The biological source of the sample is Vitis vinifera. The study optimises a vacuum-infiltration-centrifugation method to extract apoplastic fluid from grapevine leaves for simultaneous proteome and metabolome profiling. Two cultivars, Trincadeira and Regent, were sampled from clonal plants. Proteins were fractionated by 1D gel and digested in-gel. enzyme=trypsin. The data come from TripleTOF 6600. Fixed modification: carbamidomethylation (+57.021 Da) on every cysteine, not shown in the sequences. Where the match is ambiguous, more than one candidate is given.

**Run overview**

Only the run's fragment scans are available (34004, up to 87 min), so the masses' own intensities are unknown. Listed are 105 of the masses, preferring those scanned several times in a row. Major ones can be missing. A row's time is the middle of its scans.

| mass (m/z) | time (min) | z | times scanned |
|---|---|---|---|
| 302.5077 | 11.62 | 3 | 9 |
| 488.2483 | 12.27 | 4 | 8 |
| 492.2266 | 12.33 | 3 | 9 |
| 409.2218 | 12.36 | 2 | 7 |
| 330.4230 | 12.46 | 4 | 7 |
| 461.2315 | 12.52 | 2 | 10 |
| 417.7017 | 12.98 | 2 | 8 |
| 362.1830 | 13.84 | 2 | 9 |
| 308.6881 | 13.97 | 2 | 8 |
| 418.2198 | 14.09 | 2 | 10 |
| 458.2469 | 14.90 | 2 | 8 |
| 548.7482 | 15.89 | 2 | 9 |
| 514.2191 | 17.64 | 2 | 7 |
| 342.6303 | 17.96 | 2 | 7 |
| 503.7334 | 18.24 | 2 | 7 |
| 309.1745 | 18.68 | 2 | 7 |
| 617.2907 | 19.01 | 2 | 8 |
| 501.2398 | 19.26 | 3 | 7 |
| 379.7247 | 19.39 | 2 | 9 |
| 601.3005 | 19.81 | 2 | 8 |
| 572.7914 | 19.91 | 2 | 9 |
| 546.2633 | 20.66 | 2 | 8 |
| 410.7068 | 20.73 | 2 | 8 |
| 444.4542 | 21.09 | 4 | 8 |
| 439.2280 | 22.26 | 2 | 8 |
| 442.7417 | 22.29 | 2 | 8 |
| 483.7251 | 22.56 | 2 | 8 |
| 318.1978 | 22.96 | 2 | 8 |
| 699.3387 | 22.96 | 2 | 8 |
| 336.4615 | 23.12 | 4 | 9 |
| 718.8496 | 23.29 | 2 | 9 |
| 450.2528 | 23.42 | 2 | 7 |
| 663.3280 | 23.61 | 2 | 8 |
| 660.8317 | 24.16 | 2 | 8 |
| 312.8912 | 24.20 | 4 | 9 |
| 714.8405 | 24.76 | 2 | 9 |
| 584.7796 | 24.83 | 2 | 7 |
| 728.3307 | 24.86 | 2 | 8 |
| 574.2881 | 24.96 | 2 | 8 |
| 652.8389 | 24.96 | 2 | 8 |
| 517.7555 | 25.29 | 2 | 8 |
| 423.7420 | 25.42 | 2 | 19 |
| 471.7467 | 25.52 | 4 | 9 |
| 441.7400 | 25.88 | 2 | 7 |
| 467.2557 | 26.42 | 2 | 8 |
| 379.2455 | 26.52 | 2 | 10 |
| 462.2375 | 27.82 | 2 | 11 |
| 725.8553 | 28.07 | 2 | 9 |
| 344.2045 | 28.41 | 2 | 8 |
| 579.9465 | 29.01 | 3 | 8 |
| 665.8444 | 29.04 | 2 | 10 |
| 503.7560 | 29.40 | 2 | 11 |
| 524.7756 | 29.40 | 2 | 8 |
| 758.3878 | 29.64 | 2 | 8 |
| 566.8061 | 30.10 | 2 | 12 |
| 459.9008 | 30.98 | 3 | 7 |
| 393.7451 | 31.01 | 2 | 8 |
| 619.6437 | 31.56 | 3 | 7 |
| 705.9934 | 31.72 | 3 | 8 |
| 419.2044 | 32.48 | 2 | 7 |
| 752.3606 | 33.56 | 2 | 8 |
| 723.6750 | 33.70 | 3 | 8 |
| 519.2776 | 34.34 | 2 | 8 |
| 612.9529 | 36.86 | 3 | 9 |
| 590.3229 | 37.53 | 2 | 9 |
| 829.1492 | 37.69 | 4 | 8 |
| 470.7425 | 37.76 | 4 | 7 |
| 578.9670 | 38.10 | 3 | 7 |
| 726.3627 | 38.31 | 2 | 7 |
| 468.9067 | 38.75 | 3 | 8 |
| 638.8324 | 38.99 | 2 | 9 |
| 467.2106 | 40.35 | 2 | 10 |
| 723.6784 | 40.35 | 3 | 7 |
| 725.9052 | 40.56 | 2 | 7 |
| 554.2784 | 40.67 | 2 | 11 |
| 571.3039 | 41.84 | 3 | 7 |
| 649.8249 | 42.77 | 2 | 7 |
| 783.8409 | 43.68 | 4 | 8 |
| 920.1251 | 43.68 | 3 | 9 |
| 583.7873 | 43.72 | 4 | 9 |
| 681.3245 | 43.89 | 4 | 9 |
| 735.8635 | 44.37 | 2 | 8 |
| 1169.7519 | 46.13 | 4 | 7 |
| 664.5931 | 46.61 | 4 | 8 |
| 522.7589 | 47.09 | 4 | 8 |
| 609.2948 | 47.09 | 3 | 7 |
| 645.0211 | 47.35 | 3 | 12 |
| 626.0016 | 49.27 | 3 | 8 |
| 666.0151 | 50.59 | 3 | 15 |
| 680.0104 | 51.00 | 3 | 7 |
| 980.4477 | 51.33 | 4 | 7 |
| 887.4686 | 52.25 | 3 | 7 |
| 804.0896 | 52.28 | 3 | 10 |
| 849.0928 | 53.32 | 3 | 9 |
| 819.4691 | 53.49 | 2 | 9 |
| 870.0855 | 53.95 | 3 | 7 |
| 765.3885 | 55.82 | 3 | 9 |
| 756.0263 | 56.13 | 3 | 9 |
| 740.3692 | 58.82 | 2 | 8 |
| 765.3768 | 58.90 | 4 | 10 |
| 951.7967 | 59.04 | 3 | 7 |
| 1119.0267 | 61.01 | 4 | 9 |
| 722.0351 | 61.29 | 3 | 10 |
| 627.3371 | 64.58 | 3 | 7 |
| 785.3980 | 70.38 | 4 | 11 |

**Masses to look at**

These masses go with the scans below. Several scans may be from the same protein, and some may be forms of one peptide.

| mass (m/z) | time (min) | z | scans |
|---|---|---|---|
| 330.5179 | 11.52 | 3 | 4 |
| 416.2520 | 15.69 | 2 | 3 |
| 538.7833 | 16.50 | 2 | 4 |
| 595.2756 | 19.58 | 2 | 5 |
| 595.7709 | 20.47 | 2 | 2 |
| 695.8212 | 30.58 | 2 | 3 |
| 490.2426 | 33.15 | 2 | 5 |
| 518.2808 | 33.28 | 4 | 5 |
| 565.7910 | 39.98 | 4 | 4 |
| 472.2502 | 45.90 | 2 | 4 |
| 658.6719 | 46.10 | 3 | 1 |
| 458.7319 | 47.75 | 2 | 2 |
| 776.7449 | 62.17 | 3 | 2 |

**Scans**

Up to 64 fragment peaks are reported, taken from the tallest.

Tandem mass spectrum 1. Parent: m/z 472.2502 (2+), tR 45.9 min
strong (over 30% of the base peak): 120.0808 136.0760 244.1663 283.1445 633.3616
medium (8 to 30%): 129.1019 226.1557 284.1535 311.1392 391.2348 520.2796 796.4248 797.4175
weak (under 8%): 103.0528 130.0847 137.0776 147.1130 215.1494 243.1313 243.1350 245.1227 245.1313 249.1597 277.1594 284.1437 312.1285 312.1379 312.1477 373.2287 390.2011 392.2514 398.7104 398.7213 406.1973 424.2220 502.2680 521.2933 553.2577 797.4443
Peak labels: 147.11 -> y(1) +K | 244.17 -> y(2) +P | 391.23 -> y(3) +F | 520.28 -> y(4) +E | 633.36 -> y(5) +I | 796.42 -> y(6) +Y | 311.14 -> b(2) +FY | 424.22 -> b(3) +I | 129.10 -> y(1)-H2O | 130.08 -> y(1)-NH3 | 226.16 -> y(2)-H2O | 373.23 -> y(3)-H2O | 502.27 -> y(4)-H2O | 390.20 -> y(6)-NH3^2+ | 283.14 -> a(2) | 243.14 -> internal-IE | 245.13 -> internal-FP | 249.16 -> internal-YI-CO | 277.16 -> internal-YI | 406.20 -> internal-YIE | 120.08 -> imm(F) | 136.08 -> imm(Y) | 137.08 -> imm(Y) iso1 | 284.14 -> a(2) iso1 | 312.14 -> b(2) iso1 | 312.15 -> b(2) iso1 | 797.42 -> y(6) iso1
Peptide call: FYIEFPK (confidence 99%)

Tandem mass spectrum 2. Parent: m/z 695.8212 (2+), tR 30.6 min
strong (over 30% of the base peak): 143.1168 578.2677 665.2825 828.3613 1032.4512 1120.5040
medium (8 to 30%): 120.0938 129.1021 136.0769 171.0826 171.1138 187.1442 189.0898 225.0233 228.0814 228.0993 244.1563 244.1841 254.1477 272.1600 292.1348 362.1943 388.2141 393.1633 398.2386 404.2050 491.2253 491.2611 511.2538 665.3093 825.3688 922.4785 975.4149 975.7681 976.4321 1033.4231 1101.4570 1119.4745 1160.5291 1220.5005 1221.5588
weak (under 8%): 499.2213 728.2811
Peak labels: 244.16 -> y(2) +PK | 404.21 -> y(3) +C | 491.23 -> y(4) +S | 578.27 -> y(5) +S | 665.28 -> y(6) +S | 828.36 -> y(7) +Y | 975.41 -> y(8) +F | 1032.45 -> y(9) +G | 1119.47 -> y(10) +S | 1220.50 -> y(11) +T | 171.11 -> b(2) +GL | 272.16 -> b(3) +T | 129.10 -> y(1)-H2O | 1101.46 -> y(10)-H2O | 254.15 -> b(3)-H2O | 143.12 -> a(2) | 189.09 -> internal-TS | 136.08 -> imm(Y) | 976.43 -> y(8) iso1
Peptide call: GLTSGFYSSSCPK (confidence 99%)

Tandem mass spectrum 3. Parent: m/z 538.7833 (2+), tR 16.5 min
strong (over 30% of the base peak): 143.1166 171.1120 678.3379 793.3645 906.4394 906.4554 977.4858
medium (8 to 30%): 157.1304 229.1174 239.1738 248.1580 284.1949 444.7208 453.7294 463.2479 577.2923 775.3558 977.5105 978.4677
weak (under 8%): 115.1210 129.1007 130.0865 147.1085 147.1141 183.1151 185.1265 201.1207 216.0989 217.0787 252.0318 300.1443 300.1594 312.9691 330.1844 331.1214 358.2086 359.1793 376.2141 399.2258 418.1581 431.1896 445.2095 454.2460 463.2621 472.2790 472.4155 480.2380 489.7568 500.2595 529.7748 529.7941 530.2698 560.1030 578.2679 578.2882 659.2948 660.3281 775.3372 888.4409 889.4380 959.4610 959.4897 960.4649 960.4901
Peak labels: 147.11 -> y(1) +K | 248.16 -> y(2) +T | 376.21 -> y(3) +Q | 463.25 -> y(4) +S | 577.29 -> y(5) +N | 678.34 -> y(6) +T | 793.36 -> y(7) +D | 906.46 -> y(8) +L | 453.73 -> y(8)^2+ | 977.49 -> y(9) +A | 171.11 -> b(2) +VA | 284.19 -> b(3) +L | 399.23 -> b(4) +D | 500.26 -> b(5) +T | 129.10 -> y(1)-H2O | 130.09 -> y(1)-NH3 | 358.21 -> y(3)-H2O | 660.33 -> y(6)-H2O | 775.36 -> y(7)-H2O | 888.44 -> y(8)-H2O | 889.44 -> y(8)-NH3 | 444.72 -> y(8)-H2O^2+ | 445.21 -> y(8)-NH3^2+ | 959.49 -> y(9)-H2O | 960.46 -> y(9)-NH3 | 480.24 -> y(9)-H2O^2+ | 143.12 -> a(2) | 472.28 -> a(5) | 529.77 -> prec-H2O^2+ | 530.27 -> prec-NH3^2+ | 157.13 -> internal-AL-CO | 185.13 -> internal-AL | 201.12 -> internal-LD-CO | 216.10 -> internal-TN | 217.08 -> internal-DT | 229.12 -> internal-LD | 300.16 -> internal-ALD | 331.12 -> internal-DTN | 418.16 -> internal-DTNS | 431.19 -> internal-TNSQ | 578.29 -> y(5) iso1 | 960.49 -> y(9)-H2O iso1
Peptide call: VALDTNSQTK (confidence 99%)

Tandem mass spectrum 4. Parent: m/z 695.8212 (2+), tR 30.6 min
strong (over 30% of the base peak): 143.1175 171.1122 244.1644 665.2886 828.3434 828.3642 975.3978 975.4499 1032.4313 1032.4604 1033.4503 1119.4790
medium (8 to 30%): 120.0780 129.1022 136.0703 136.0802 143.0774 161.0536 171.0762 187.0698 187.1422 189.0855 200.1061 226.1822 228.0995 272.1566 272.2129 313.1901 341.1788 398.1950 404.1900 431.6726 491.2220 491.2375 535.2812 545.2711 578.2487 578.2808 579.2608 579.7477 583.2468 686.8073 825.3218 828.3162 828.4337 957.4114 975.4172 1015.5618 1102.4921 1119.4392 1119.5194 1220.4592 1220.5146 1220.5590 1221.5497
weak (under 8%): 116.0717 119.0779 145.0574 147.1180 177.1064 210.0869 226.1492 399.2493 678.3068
Same precursor as scan 2 and at about the same time. Recurring here: scan 2's b(3), y(4), y(6), y(7), y(8), y(9), y(10) and y(11).
Peak labels: 147.12 -> y(1) +K | 244.16 -> y(2) +P | 404.19 -> y(3) +C | 491.22 -> y(4) +S | 578.25 -> y(5) +S | 665.29 -> y(6) +S | 828.36 -> y(7) +Y | 975.42 -> y(8) +F | 1032.43 -> y(9) +G | 1119.48 -> y(10) +S | 1220.51 -> y(11) +T | 171.11 -> b(2) +GL | 272.16 -> b(3) +T | 129.10 -> y(1)-H2O | 226.15 -> y(2)-H2O | 957.41 -> y(8)-H2O | 341.18 -> b(4)-H2O | 398.20 -> b(5)-H2O | 545.27 -> b(6)-H2O | 143.12 -> a(2) | 686.81 -> prec-H2O^2+ | 145.06 -> internal-SG | 171.08 -> internal-TS-H2O | 189.09 -> internal-TS | 120.08 -> imm(F) | 579.26 -> y(5) iso1 | 1033.45 -> y(9) iso1
Peptide call: GLTSGFYSSSCPK (confidence 99%)

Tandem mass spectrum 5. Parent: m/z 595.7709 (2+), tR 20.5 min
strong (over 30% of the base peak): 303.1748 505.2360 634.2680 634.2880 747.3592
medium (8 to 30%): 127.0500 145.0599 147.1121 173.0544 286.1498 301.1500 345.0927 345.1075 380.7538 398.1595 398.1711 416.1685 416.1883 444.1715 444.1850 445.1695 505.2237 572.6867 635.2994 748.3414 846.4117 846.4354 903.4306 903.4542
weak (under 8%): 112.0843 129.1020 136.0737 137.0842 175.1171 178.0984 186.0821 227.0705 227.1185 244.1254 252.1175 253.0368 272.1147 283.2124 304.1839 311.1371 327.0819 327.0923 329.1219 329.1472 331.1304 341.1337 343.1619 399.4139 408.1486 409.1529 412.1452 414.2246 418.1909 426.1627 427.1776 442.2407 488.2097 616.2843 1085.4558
Peak labels: 175.12 -> y(1) +R | 303.17 -> y(2) +Q | 418.19 -> y(3) +D | 505.24 -> y(4) +S | 634.29 -> y(5) +E | 747.36 -> y(6) +L | 846.44 -> y(7) +V | 903.45 -> y(8) +G | 173.05 -> b(2) +DG | 345.11 -> b(4) +N[Deamidated]G | 444.17 -> b(5) +V | 286.15 -> y(2)-NH3 | 488.21 -> y(4)-NH3 | 616.28 -> y(5)-H2O | 327.09 -> b(4)-H2O | 426.16 -> b(5)-H2O | 145.06 -> a(2) | 329.15 -> internal-GN[Deamidated]GV | 112.08 -> imm(R-NH3) | 304.18 -> y(2) iso1 | 445.17 -> b(5) iso1 | 635.30 -> y(5) iso1
Peptide call: DGN[Deamidated]GVLESDQR (confidence 99%)

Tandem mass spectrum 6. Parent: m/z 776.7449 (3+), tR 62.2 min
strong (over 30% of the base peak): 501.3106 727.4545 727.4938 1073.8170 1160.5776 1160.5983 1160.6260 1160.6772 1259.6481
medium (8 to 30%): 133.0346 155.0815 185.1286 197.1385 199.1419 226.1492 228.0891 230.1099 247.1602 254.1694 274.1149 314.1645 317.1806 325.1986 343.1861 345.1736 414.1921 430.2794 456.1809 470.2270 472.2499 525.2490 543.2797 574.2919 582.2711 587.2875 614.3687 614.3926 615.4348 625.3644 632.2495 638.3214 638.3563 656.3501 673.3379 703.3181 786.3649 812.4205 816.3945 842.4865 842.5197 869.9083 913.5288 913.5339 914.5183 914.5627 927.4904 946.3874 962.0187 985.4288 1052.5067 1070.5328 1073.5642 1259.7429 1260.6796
Peak labels: 317.18 -> y(3) +AAR | 430.28 -> y(4) +L | 501.31 -> y(5) +A | 614.39 -> y(6) +L | 727.49 -> y(7) +I | 842.52 -> y(8) +D | 913.53 -> y(9) +A | 1073.56 -> y(10) +C | 1160.60 -> y(11) +S | 1259.65 -> y(12) +V | 230.11 -> b(2) +TQ | 343.19 -> b(3) +L | 472.25 -> b(4) +E | 543.28 -> b(5) +A | 656.35 -> b(6) +L | 816.39 -> b(7) +C | 325.20 -> b(3)-H2O | 525.25 -> b(5)-H2O | 638.36 -> b(6)-H2O | 1052.51 -> b(10)-NH3 | 155.08 -> internal-PG | 185.13 -> internal-AL | 199.14 -> internal-VV | 274.11 -> internal-LC | 314.16 -> internal-LEA
Peptide call: TQLEALCPGVVSCADILALAAR (confidence 99%)

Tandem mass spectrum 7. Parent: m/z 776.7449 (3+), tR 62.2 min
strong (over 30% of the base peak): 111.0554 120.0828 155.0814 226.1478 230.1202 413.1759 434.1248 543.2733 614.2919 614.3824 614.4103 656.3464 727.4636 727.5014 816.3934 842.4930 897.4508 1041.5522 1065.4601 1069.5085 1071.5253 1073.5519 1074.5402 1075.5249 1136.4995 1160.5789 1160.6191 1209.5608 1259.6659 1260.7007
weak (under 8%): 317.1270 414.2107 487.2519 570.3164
The same precursor as scan 6 and at about the same time. The peaks in common include scan 6's b(5), b(6), b(7), y(7), y(10), y(11) and y(12).
Peak labels: 614.41 -> y(6) | 727.50 -> y(7) +I | 842.49 -> y(8) +D | 1073.55 -> y(10) +CA | 1160.62 -> y(11) +S | 1259.67 -> y(12) +V | 230.12 -> b(2) +TQ | 543.27 -> b(5) +LEA | 656.35 -> b(6) +L | 816.39 -> b(7) +C | 1069.51 -> b(10) +PGV | 1041.55 -> y(20)-NH3^2+ | 155.08 -> internal-PG | 434.12 -> internal-SCAD | 1074.54 -> y(10) iso1
Peptide call: TQLEALCPGVVSCADILALAAR (confidence 90%)

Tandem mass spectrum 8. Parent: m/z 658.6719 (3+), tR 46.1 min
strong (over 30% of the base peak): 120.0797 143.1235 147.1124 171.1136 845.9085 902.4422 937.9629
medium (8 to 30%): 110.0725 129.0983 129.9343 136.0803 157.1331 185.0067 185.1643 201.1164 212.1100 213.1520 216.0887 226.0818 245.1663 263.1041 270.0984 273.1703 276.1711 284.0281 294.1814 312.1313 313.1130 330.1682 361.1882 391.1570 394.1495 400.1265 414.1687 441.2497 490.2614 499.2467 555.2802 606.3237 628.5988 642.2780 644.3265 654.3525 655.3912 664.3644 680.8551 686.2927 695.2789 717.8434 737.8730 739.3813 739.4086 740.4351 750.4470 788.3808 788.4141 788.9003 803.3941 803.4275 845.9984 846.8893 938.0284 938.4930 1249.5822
Compared with scan 3, this peptide measures about 897.44 Da heavier. The peaks in common include that scan's b(2) and y(1). Shifted by that mass, divided by the ion's charge: that scan's y(8)^2+ to 902.44 (y(15)^2+ here).
Peak labels: 147.11 -> y(1) +K | 294.18 -> y(2) +F | 441.25 -> y(3) +F | 555.28 -> y(4) +N | 654.35 -> y(5) +V | 680.86 -> y(11)^2+ | 737.87 -> y(12)^2+ +N | 788.38 -> y(13)^2+ +T | 845.91 -> y(14)^2+ +D | 902.44 -> y(15)^2+ +L | 937.96 -> y(16)^2+ +A | 171.11 -> b(2) +VA | 276.17 -> y(2)-H2O | 143.12 -> a(2) | 263.10 -> internal-FD | 330.17 -> internal-LDT | 361.19 -> internal-VNF | 490.26 -> internal-KFDV | 120.08 -> imm(F)
Peptide call: VALDTNSQTKFDVNFFK (confidence 99%)

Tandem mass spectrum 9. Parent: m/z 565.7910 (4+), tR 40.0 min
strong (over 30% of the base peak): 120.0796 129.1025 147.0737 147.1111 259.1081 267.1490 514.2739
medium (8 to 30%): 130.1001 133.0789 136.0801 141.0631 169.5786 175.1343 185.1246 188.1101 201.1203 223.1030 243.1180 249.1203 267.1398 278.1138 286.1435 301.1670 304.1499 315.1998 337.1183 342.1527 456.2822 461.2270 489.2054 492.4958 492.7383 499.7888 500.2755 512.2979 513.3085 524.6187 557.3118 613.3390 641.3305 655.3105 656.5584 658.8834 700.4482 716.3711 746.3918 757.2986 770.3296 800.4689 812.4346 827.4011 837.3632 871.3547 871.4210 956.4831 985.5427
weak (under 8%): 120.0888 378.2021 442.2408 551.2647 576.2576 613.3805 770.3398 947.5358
Peak labels: none
Peptide call: not identified

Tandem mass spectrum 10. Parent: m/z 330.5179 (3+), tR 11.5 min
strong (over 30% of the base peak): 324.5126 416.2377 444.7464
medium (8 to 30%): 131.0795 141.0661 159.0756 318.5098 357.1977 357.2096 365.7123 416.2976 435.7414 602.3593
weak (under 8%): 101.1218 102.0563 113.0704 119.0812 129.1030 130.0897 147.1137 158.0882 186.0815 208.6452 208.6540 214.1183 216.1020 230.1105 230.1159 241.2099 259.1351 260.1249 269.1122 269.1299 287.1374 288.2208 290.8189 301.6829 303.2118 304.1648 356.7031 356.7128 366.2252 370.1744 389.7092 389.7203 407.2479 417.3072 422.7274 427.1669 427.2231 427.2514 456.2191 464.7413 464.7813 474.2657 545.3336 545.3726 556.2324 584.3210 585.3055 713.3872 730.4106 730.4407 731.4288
Peak labels: 147.11 -> y(1) +K | 303.21 -> y(2) +R | 416.30 -> y(3) +I | 208.65 -> y(3)^2+ | 545.33 -> y(4) +E | 602.36 -> y(5) +G | 301.68 -> y(5)^2+ | 730.41 -> y(6) +Q | 365.71 -> y(6)^2+ | 416.24 -> y(7)^2+ +T | 444.75 -> y(8)^2+ +G | 159.08 -> b(2) +TG | 260.12 -> b(3) +T | 129.10 -> y(1)-H2O | 130.09 -> y(1)-NH3 | 713.39 -> y(6)-NH3 | 356.71 -> y(6)-H2O^2+ | 357.20 -> y(6)-NH3^2+ | 435.74 -> y(8)-H2O^2+ | 141.07 -> b(2)-H2O | 370.17 -> b(4)-H2O | 556.23 -> b(6)-H2O | 131.08 -> a(2) | 324.51 -> prec-H2O^3+ | 230.11 -> internal-TQ | 287.14 -> internal-GTQ | 102.06 -> imm(E) | 417.31 -> y(3) iso1
Peptide call: TGTQGEIRK (confidence 99%)

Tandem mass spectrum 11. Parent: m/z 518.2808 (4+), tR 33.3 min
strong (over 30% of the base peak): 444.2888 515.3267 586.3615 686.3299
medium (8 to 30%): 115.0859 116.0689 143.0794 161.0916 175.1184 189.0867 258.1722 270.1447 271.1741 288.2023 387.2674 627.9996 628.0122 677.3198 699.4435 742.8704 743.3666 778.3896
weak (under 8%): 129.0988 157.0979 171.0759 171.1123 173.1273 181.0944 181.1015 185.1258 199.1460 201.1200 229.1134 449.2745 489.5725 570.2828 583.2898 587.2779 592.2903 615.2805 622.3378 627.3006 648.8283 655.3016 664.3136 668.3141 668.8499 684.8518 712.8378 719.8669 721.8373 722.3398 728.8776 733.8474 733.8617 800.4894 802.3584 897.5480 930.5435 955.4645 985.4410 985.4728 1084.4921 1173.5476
Peak labels: 175.12 -> y(1) +R | 288.20 -> y(2) +L | 387.27 -> y(3) +V | 444.29 -> y(4) +G | 515.33 -> y(5) +A | 258.17 -> y(5)^2+ | 586.36 -> y(6) +A | 699.44 -> y(7) +I | 800.49 -> y(8) +T | 897.55 -> y(9) +P | 449.27 -> y(9)^2+ | 628.01 -> y(17)^3+ | 189.09 -> b(2) +ST | 655.30 -> b(6) | 802.36 -> b(7) +F | 1173.55 -> b(10) +KQD | 587.28 -> b(10)^2+ | 686.33 -> b(12)^2+ +PT | 742.87 -> b(13)^2+ +I | 778.39 -> b(14)^2+ +A | 271.17 -> y(2)-NH3 | 171.08 -> b(2)-H2O | 270.14 -> b(3)-H2O | 627.30 -> b(11)-NH3^2+ | 677.32 -> b(12)-H2O^2+ | 733.86 -> b(13)-H2O^2+ | 161.09 -> a(2) | 115.09 -> internal-AA-CO | 129.10 -> internal-GV-CO | 143.08 -> internal-AA | 157.10 -> internal-GV | 173.13 -> internal-TV-CO | 185.13 -> internal-IA | 201.12 -> internal-TV | 229.11 -> internal-VE | 743.37 -> b(13)^2+ iso1
Peptide call: STVETHFKQDPTIAAGVLR (confidence 99%)

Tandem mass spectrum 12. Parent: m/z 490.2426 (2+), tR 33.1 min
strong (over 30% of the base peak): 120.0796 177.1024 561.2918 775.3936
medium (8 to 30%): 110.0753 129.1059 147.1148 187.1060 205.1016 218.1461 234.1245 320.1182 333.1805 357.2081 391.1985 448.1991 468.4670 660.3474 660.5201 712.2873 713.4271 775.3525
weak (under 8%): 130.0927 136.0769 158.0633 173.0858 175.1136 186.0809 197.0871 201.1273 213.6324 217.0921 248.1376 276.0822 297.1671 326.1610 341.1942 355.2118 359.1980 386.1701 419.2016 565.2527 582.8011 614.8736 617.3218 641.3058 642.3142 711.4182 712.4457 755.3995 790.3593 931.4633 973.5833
Peak labels: 147.11 -> y(1) +K | 218.15 -> y(2) +A | 333.18 -> y(3) +D | 448.20 -> y(4) +D | 561.29 -> y(5) +I | 660.35 -> y(6) +V | 775.39 -> y(7) +D | 205.10 -> b(2) +GF | 320.12 -> b(3) +D | 419.20 -> b(4) +V | 129.11 -> y(1)-H2O | 201.13 -> y(2)-NH3 | 177.10 -> a(2) | 391.20 -> a(4) | 120.08 -> imm(F)
Peptide call: GFDVIDDAK (confidence 99%)

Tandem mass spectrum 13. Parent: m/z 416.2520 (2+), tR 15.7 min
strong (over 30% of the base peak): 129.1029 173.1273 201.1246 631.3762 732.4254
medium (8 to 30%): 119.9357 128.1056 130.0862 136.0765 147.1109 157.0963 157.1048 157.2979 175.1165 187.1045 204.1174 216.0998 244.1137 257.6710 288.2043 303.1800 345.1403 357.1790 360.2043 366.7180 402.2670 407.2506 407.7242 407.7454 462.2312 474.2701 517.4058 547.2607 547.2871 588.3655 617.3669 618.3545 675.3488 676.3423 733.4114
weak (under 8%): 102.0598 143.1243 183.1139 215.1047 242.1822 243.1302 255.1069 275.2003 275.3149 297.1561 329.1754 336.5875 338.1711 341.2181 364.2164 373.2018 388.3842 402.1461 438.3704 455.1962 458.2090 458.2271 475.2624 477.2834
Peak labels: none
Peptide call: not identified

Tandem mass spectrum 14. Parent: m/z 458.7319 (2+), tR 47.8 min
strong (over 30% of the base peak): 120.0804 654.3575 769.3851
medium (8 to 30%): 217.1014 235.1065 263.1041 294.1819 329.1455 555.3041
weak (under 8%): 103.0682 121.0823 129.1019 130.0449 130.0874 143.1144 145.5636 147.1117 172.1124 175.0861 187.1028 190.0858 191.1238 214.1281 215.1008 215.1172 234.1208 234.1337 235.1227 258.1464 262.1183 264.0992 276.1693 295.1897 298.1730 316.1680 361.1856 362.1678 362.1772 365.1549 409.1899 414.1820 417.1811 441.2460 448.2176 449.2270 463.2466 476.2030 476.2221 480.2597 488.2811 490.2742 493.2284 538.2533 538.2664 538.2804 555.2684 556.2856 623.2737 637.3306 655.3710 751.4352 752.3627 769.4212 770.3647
Relative to scan 8, this peptide measures about 1057.54 Da lighter. Shared peaks include scan 8's y(1), y(2), y(3) and y(5).
Peak labels: 147.11 -> y(1) +K | 294.18 -> y(2) +F | 441.25 -> y(3) +F | 555.30 -> y(4) +N | 654.36 -> y(5) +V | 769.39 -> y(6) +D | 263.10 -> b(2) +FD | 362.17 -> b(3) +V | 476.22 -> b(4) +N | 623.27 -> b(5) +F | 770.36 -> b(6) +F | 129.10 -> y(1)-H2O | 130.09 -> y(1)-NH3 | 276.17 -> y(2)-H2O | 538.27 -> y(4)-NH3 | 637.33 -> y(5)-NH3 | 752.36 -> b(6)-H2O | 235.11 -> a(2) | 448.22 -> a(4) | 187.10 -> internal-DV-CO | 215.10 -> internal-DV | 234.12 -> internal-NF-CO | 262.12 -> internal-NF | 329.15 -> internal-DVN | 361.19 -> internal-VNF | 409.19 -> internal-NFF | 120.08 -> imm(F) | 121.08 -> imm(F) iso1 | 295.19 -> y(2) iso1 | 655.37 -> y(5) iso1
Peptide call: FDVNFFK (confidence 99%)

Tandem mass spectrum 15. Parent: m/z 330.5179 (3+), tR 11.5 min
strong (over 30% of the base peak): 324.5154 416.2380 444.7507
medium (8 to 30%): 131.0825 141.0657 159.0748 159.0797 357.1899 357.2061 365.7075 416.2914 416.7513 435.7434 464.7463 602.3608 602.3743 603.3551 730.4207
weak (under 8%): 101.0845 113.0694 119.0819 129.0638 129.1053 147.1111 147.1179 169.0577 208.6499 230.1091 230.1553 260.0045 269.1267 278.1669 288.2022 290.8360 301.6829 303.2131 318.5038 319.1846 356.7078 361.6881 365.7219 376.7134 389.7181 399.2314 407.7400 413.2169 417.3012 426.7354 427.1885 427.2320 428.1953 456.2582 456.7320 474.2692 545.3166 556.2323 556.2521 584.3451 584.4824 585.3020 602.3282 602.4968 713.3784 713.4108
The same precursor as scan 10 and at about the same time. The peaks in common include scan 10's y(3), y(3)^2+, y(5), y(5)^2+, y(6), y(6)^2+, y(7)^2+ and y(8)^2+.
Peak labels: 147.11 -> y(1) +K | 303.21 -> y(2) +R | 416.29 -> y(3) +I | 208.65 -> y(3)^2+ | 545.32 -> y(4) +E | 602.36 -> y(5) +G | 301.68 -> y(5)^2+ | 730.42 -> y(6) +Q | 365.71 -> y(6)^2+ | 416.24 -> y(7)^2+ +T | 444.75 -> y(8)^2+ +G | 159.07 -> b(2) +TG | 584.35 -> y(5)-H2O | 713.38 -> y(6)-NH3 | 356.71 -> y(6)-H2O^2+ | 357.21 -> y(6)-NH3^2+ | 435.74 -> y(8)-H2O^2+ | 141.07 -> b(2)-H2O | 427.19 -> b(5)-H2O | 556.23 -> b(6)-H2O | 413.22 -> b(8)-H2O^2+ | 131.08 -> a(2) | 324.52 -> prec-H2O^3+ | 230.11 -> internal-TQ | 399.23 -> internal-EIR | 456.26 -> internal-GEIR | 417.30 -> y(3) iso1 | 603.36 -> y(5) iso1
Peptide call: TGTQGEIRK (confidence 99%)

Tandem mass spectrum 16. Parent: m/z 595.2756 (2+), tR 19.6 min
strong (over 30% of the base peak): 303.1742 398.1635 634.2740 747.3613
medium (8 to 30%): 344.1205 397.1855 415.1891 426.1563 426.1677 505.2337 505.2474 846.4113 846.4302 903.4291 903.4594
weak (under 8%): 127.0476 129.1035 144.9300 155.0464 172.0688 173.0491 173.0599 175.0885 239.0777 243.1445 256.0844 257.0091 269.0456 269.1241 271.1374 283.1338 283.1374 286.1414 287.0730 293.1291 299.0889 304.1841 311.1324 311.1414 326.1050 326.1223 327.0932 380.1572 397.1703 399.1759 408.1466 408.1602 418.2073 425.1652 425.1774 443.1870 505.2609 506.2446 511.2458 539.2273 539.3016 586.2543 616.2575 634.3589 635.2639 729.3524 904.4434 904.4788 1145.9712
Against scan 5, the neutral mass is about 0.99 Da lighter. The peaks in common include that scan's b(2), y(2), y(4), y(5), y(6), y(7) and y(8). Moved by the same mass: scan 5's b(4) to 344.12, b(5) to 443.19.
Peak labels: 303.17 -> y(2) +QR | 418.21 -> y(3) +D | 505.23 -> y(4) +S | 634.27 -> y(5) +E | 747.36 -> y(6) +L | 846.43 -> y(7) +V | 903.46 -> y(8) +G | 173.06 -> b(2) +DG | 344.12 -> b(4) +NG | 443.19 -> b(5) +V | 286.14 -> y(2)-NH3 | 616.26 -> y(5)-H2O | 729.35 -> y(6)-H2O | 155.05 -> b(2)-H2O | 326.11 -> b(4)-H2O | 327.09 -> b(4)-NH3 | 425.18 -> b(5)-H2O | 426.16 -> b(5)-NH3 | 415.19 -> a(5) | 586.25 -> prec-H2O^2+ | 172.07 -> internal-GN | 271.14 -> internal-NGV | 506.24 -> y(4) iso1
Peptide call: DGNGVLESDQR (confidence 99%)

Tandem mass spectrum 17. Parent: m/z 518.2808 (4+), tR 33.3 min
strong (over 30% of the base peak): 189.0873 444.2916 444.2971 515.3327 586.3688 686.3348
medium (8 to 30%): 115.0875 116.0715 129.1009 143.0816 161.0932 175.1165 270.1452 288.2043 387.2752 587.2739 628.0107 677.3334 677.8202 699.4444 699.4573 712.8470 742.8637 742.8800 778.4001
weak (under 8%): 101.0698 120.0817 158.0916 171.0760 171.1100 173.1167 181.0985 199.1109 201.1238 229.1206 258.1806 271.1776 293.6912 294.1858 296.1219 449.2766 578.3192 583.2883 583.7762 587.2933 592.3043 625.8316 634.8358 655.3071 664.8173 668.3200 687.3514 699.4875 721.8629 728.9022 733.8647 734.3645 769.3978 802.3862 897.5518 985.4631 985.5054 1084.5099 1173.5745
The same precursor as scan 11 and at about the same time. Recurring here: scan 11's y(3), y(4), y(5), y(6), y(7), y(9), y(9)^2+ and y(17)^3+.
Peak labels: 175.12 -> y(1) +R | 288.20 -> y(2) +L | 387.28 -> y(3) +V | 444.29 -> y(4) +G | 515.33 -> y(5) +A | 586.37 -> y(6) +A | 293.69 -> y(6)^2+ | 699.46 -> y(7) +I | 897.55 -> y(9) +PT | 449.28 -> y(9)^2+ | 628.01 -> y(17)^3+ | 189.09 -> b(2) +ST | 655.31 -> b(6) | 802.39 -> b(7) +F | 1173.57 -> b(10) +KQD | 587.27 -> b(10)^2+ | 686.33 -> b(12)^2+ +PT | 742.88 -> b(13)^2+ +I | 778.40 -> b(14)^2+ +A | 158.09 -> y(1)-NH3 | 271.18 -> y(2)-NH3 | 171.08 -> b(2)-H2O | 270.15 -> b(3)-H2O | 677.33 -> b(12)-H2O^2+ | 677.82 -> b(12)-NH3^2+ | 733.86 -> b(13)-H2O^2+ | 734.36 -> b(13)-NH3^2+ | 769.40 -> b(14)-H2O^2+ | 161.09 -> a(2) | 115.09 -> internal-AA-CO | 143.08 -> internal-AA | 171.11 -> internal-PT-CO | 181.10 -> internal-PT-H2O | 199.11 -> internal-PT | 201.12 -> internal-TV | 229.12 -> internal-VE | 101.07 -> imm(Q) | 120.08 -> imm(F)
Peptide call: STVETHFKQDPTIAAGVLR (confidence 99%)

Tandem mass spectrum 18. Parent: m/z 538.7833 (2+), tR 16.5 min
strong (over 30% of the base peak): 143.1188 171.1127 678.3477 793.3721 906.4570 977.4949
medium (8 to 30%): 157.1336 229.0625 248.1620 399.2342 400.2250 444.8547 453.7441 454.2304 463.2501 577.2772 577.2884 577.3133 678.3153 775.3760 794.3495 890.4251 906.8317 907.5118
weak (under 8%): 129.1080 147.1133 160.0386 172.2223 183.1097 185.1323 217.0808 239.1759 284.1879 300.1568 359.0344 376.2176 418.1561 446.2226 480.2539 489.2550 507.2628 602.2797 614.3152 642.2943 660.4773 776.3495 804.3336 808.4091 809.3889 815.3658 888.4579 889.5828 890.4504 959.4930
Same precursor as scan 3 and at about the same time. Recurring here: scan 3's y(2), y(3), y(4), y(5), y(6), y(7), y(8) and y(9).
Peak labels: 147.11 -> y(1) +K | 248.16 -> y(2) +T | 376.22 -> y(3) +Q | 463.25 -> y(4) +S | 577.29 -> y(5) +N | 678.35 -> y(6) +T | 793.37 -> y(7) +D | 906.46 -> y(8) +L | 453.74 -> y(8)^2+ | 977.49 -> y(9) +A | 489.26 -> y(9)^2+ | 171.11 -> b(2) +VA | 399.23 -> b(4) +LD | 614.32 -> b(6) +TN | 446.22 -> y(4)-NH3 | 775.38 -> y(7)-H2O | 776.35 -> y(7)-NH3 | 888.46 -> y(8)-H2O | 959.49 -> y(9)-H2O | 480.25 -> y(9)-H2O^2+ | 143.12 -> a(2) | 157.13 -> internal-AL-CO | 185.13 -> internal-AL | 217.08 -> internal-DT | 300.16 -> internal-ALD | 418.16 -> internal-DTNS
Peptide call: VALDTNSQTK (confidence 99%)

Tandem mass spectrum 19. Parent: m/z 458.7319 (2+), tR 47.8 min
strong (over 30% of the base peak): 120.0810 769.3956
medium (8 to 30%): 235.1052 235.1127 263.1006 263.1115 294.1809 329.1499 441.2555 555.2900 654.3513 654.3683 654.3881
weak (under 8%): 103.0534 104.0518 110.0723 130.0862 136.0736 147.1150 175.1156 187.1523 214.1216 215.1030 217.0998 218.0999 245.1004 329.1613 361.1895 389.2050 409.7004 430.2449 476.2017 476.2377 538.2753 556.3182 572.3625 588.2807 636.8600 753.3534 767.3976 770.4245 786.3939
Same precursor as scan 14 and at about the same time. Recurring here: scan 14's b(2), y(1), y(2), y(3), y(4), y(5) and y(6).
Peak labels: 147.12 -> y(1) +K | 294.18 -> y(2) +F | 441.26 -> y(3) +F | 555.29 -> y(4) +N | 654.37 -> y(5) +V | 769.40 -> y(6) +D | 263.10 -> b(2) +FD | 476.20 -> b(4) +VN | 130.09 -> y(1)-NH3 | 538.28 -> y(4)-NH3 | 245.10 -> b(2)-H2O | 753.35 -> b(6)-NH3 | 235.11 -> a(2) | 214.12 -> internal-VN | 215.10 -> internal-DV | 329.15 -> internal-DVN | 361.19 -> internal-VNF | 120.08 -> imm(F)
Peptide call: FDVNFFK (confidence 99%)

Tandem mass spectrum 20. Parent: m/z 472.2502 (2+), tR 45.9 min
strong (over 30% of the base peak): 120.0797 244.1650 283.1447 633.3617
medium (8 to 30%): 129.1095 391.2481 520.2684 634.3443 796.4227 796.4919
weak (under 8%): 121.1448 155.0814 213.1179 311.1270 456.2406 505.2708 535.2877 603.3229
The same precursor as scan 1 and at about the same time. Shared peaks include that scan's y(2), y(4), y(5) and y(6).
Peak labels: 244.17 -> y(2) +PK | 391.25 -> y(3) +F | 520.27 -> y(4) +E | 633.36 -> y(5) +I | 796.42 -> y(6) +Y | 311.13 -> b(2) +FY | 283.14 -> a(2) | 120.08 -> imm(F)
Peptide call: FYIEFPK (confidence 99%)

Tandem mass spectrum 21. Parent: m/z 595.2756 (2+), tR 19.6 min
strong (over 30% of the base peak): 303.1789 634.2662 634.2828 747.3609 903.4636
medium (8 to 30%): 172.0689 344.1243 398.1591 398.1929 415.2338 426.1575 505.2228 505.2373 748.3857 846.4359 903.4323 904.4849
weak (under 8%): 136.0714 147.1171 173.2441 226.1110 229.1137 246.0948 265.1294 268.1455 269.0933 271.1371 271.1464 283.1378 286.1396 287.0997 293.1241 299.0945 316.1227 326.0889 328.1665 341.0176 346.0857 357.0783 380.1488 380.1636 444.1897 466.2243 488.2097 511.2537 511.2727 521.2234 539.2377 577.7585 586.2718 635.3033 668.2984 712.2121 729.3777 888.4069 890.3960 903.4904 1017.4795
The same precursor as scan 16 and at about the same time. Recurring here: that scan's b(4), y(2), y(4), y(5), y(6), y(7) and y(8).
Peak labels: 303.18 -> y(2) +QR | 505.24 -> y(4) +SD | 634.28 -> y(5) +E | 747.36 -> y(6) +L | 846.44 -> y(7) +V | 903.46 -> y(8) +G | 287.10 -> b(3) +DGN | 344.12 -> b(4) +G | 488.21 -> y(4)-NH3 | 269.09 -> b(3)-H2O | 426.16 -> b(5)-NH3 | 539.24 -> b(6)-NH3 | 668.30 -> b(7)-NH3 | 316.12 -> a(4) | 586.27 -> prec-H2O^2+ | 172.07 -> internal-GN | 271.14 -> internal-NGV | 328.17 -> internal-GNGV
Peptide call: DGNGVLESDQR (confidence 99%)

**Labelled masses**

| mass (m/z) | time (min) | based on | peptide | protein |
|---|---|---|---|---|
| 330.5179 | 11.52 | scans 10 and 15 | TGTQGEIRK | peroxidase (F6HH88) |
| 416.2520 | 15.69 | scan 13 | unassigned | - |
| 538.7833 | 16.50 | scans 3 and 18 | VALDTNSQTK | peroxidase (F6HH88) |
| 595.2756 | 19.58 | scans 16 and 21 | DGNGVLESDQR | peroxidase (F6HH88) |
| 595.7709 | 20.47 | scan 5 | DGN[Deamidated]GVLESDQR | peroxidase (F6HH88) |
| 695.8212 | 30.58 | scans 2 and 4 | GLTSGFYSSSCPK | peroxidase (F6HH88) |
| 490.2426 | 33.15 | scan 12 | GFDVIDDAK | peroxidase (F6HH88) |
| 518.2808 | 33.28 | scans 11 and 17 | STVETHFKQDPTIAAGVLR | peroxidase (F6HH88) |
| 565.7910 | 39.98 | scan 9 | unassigned | - |
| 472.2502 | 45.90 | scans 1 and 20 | FYIEFPK | peroxidase (F6HH88) |
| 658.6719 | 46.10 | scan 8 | VALDTNSQTKFDVNFFK | peroxidase (F6HH88) |
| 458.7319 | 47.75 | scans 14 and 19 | FDVNFFK | peroxidase (F6HH88) |
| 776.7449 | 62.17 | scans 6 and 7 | TQLEALCPGVVSCADILALAAR | peroxidase (F6HH88) |

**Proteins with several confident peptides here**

- Scans 1, 2, 3, 4, 5, 6, 7, 8, 10, 11, 12, 14, 15, 16, 17, 18, 19, 20 and 21: 10 peptides of peroxidase (VIT_11s0016g05280, F6HH88). These scans cover residues 257-267, 348-360, 367-385, 419-449, 561-577, 617-623 and 635-643 of its 649 residues.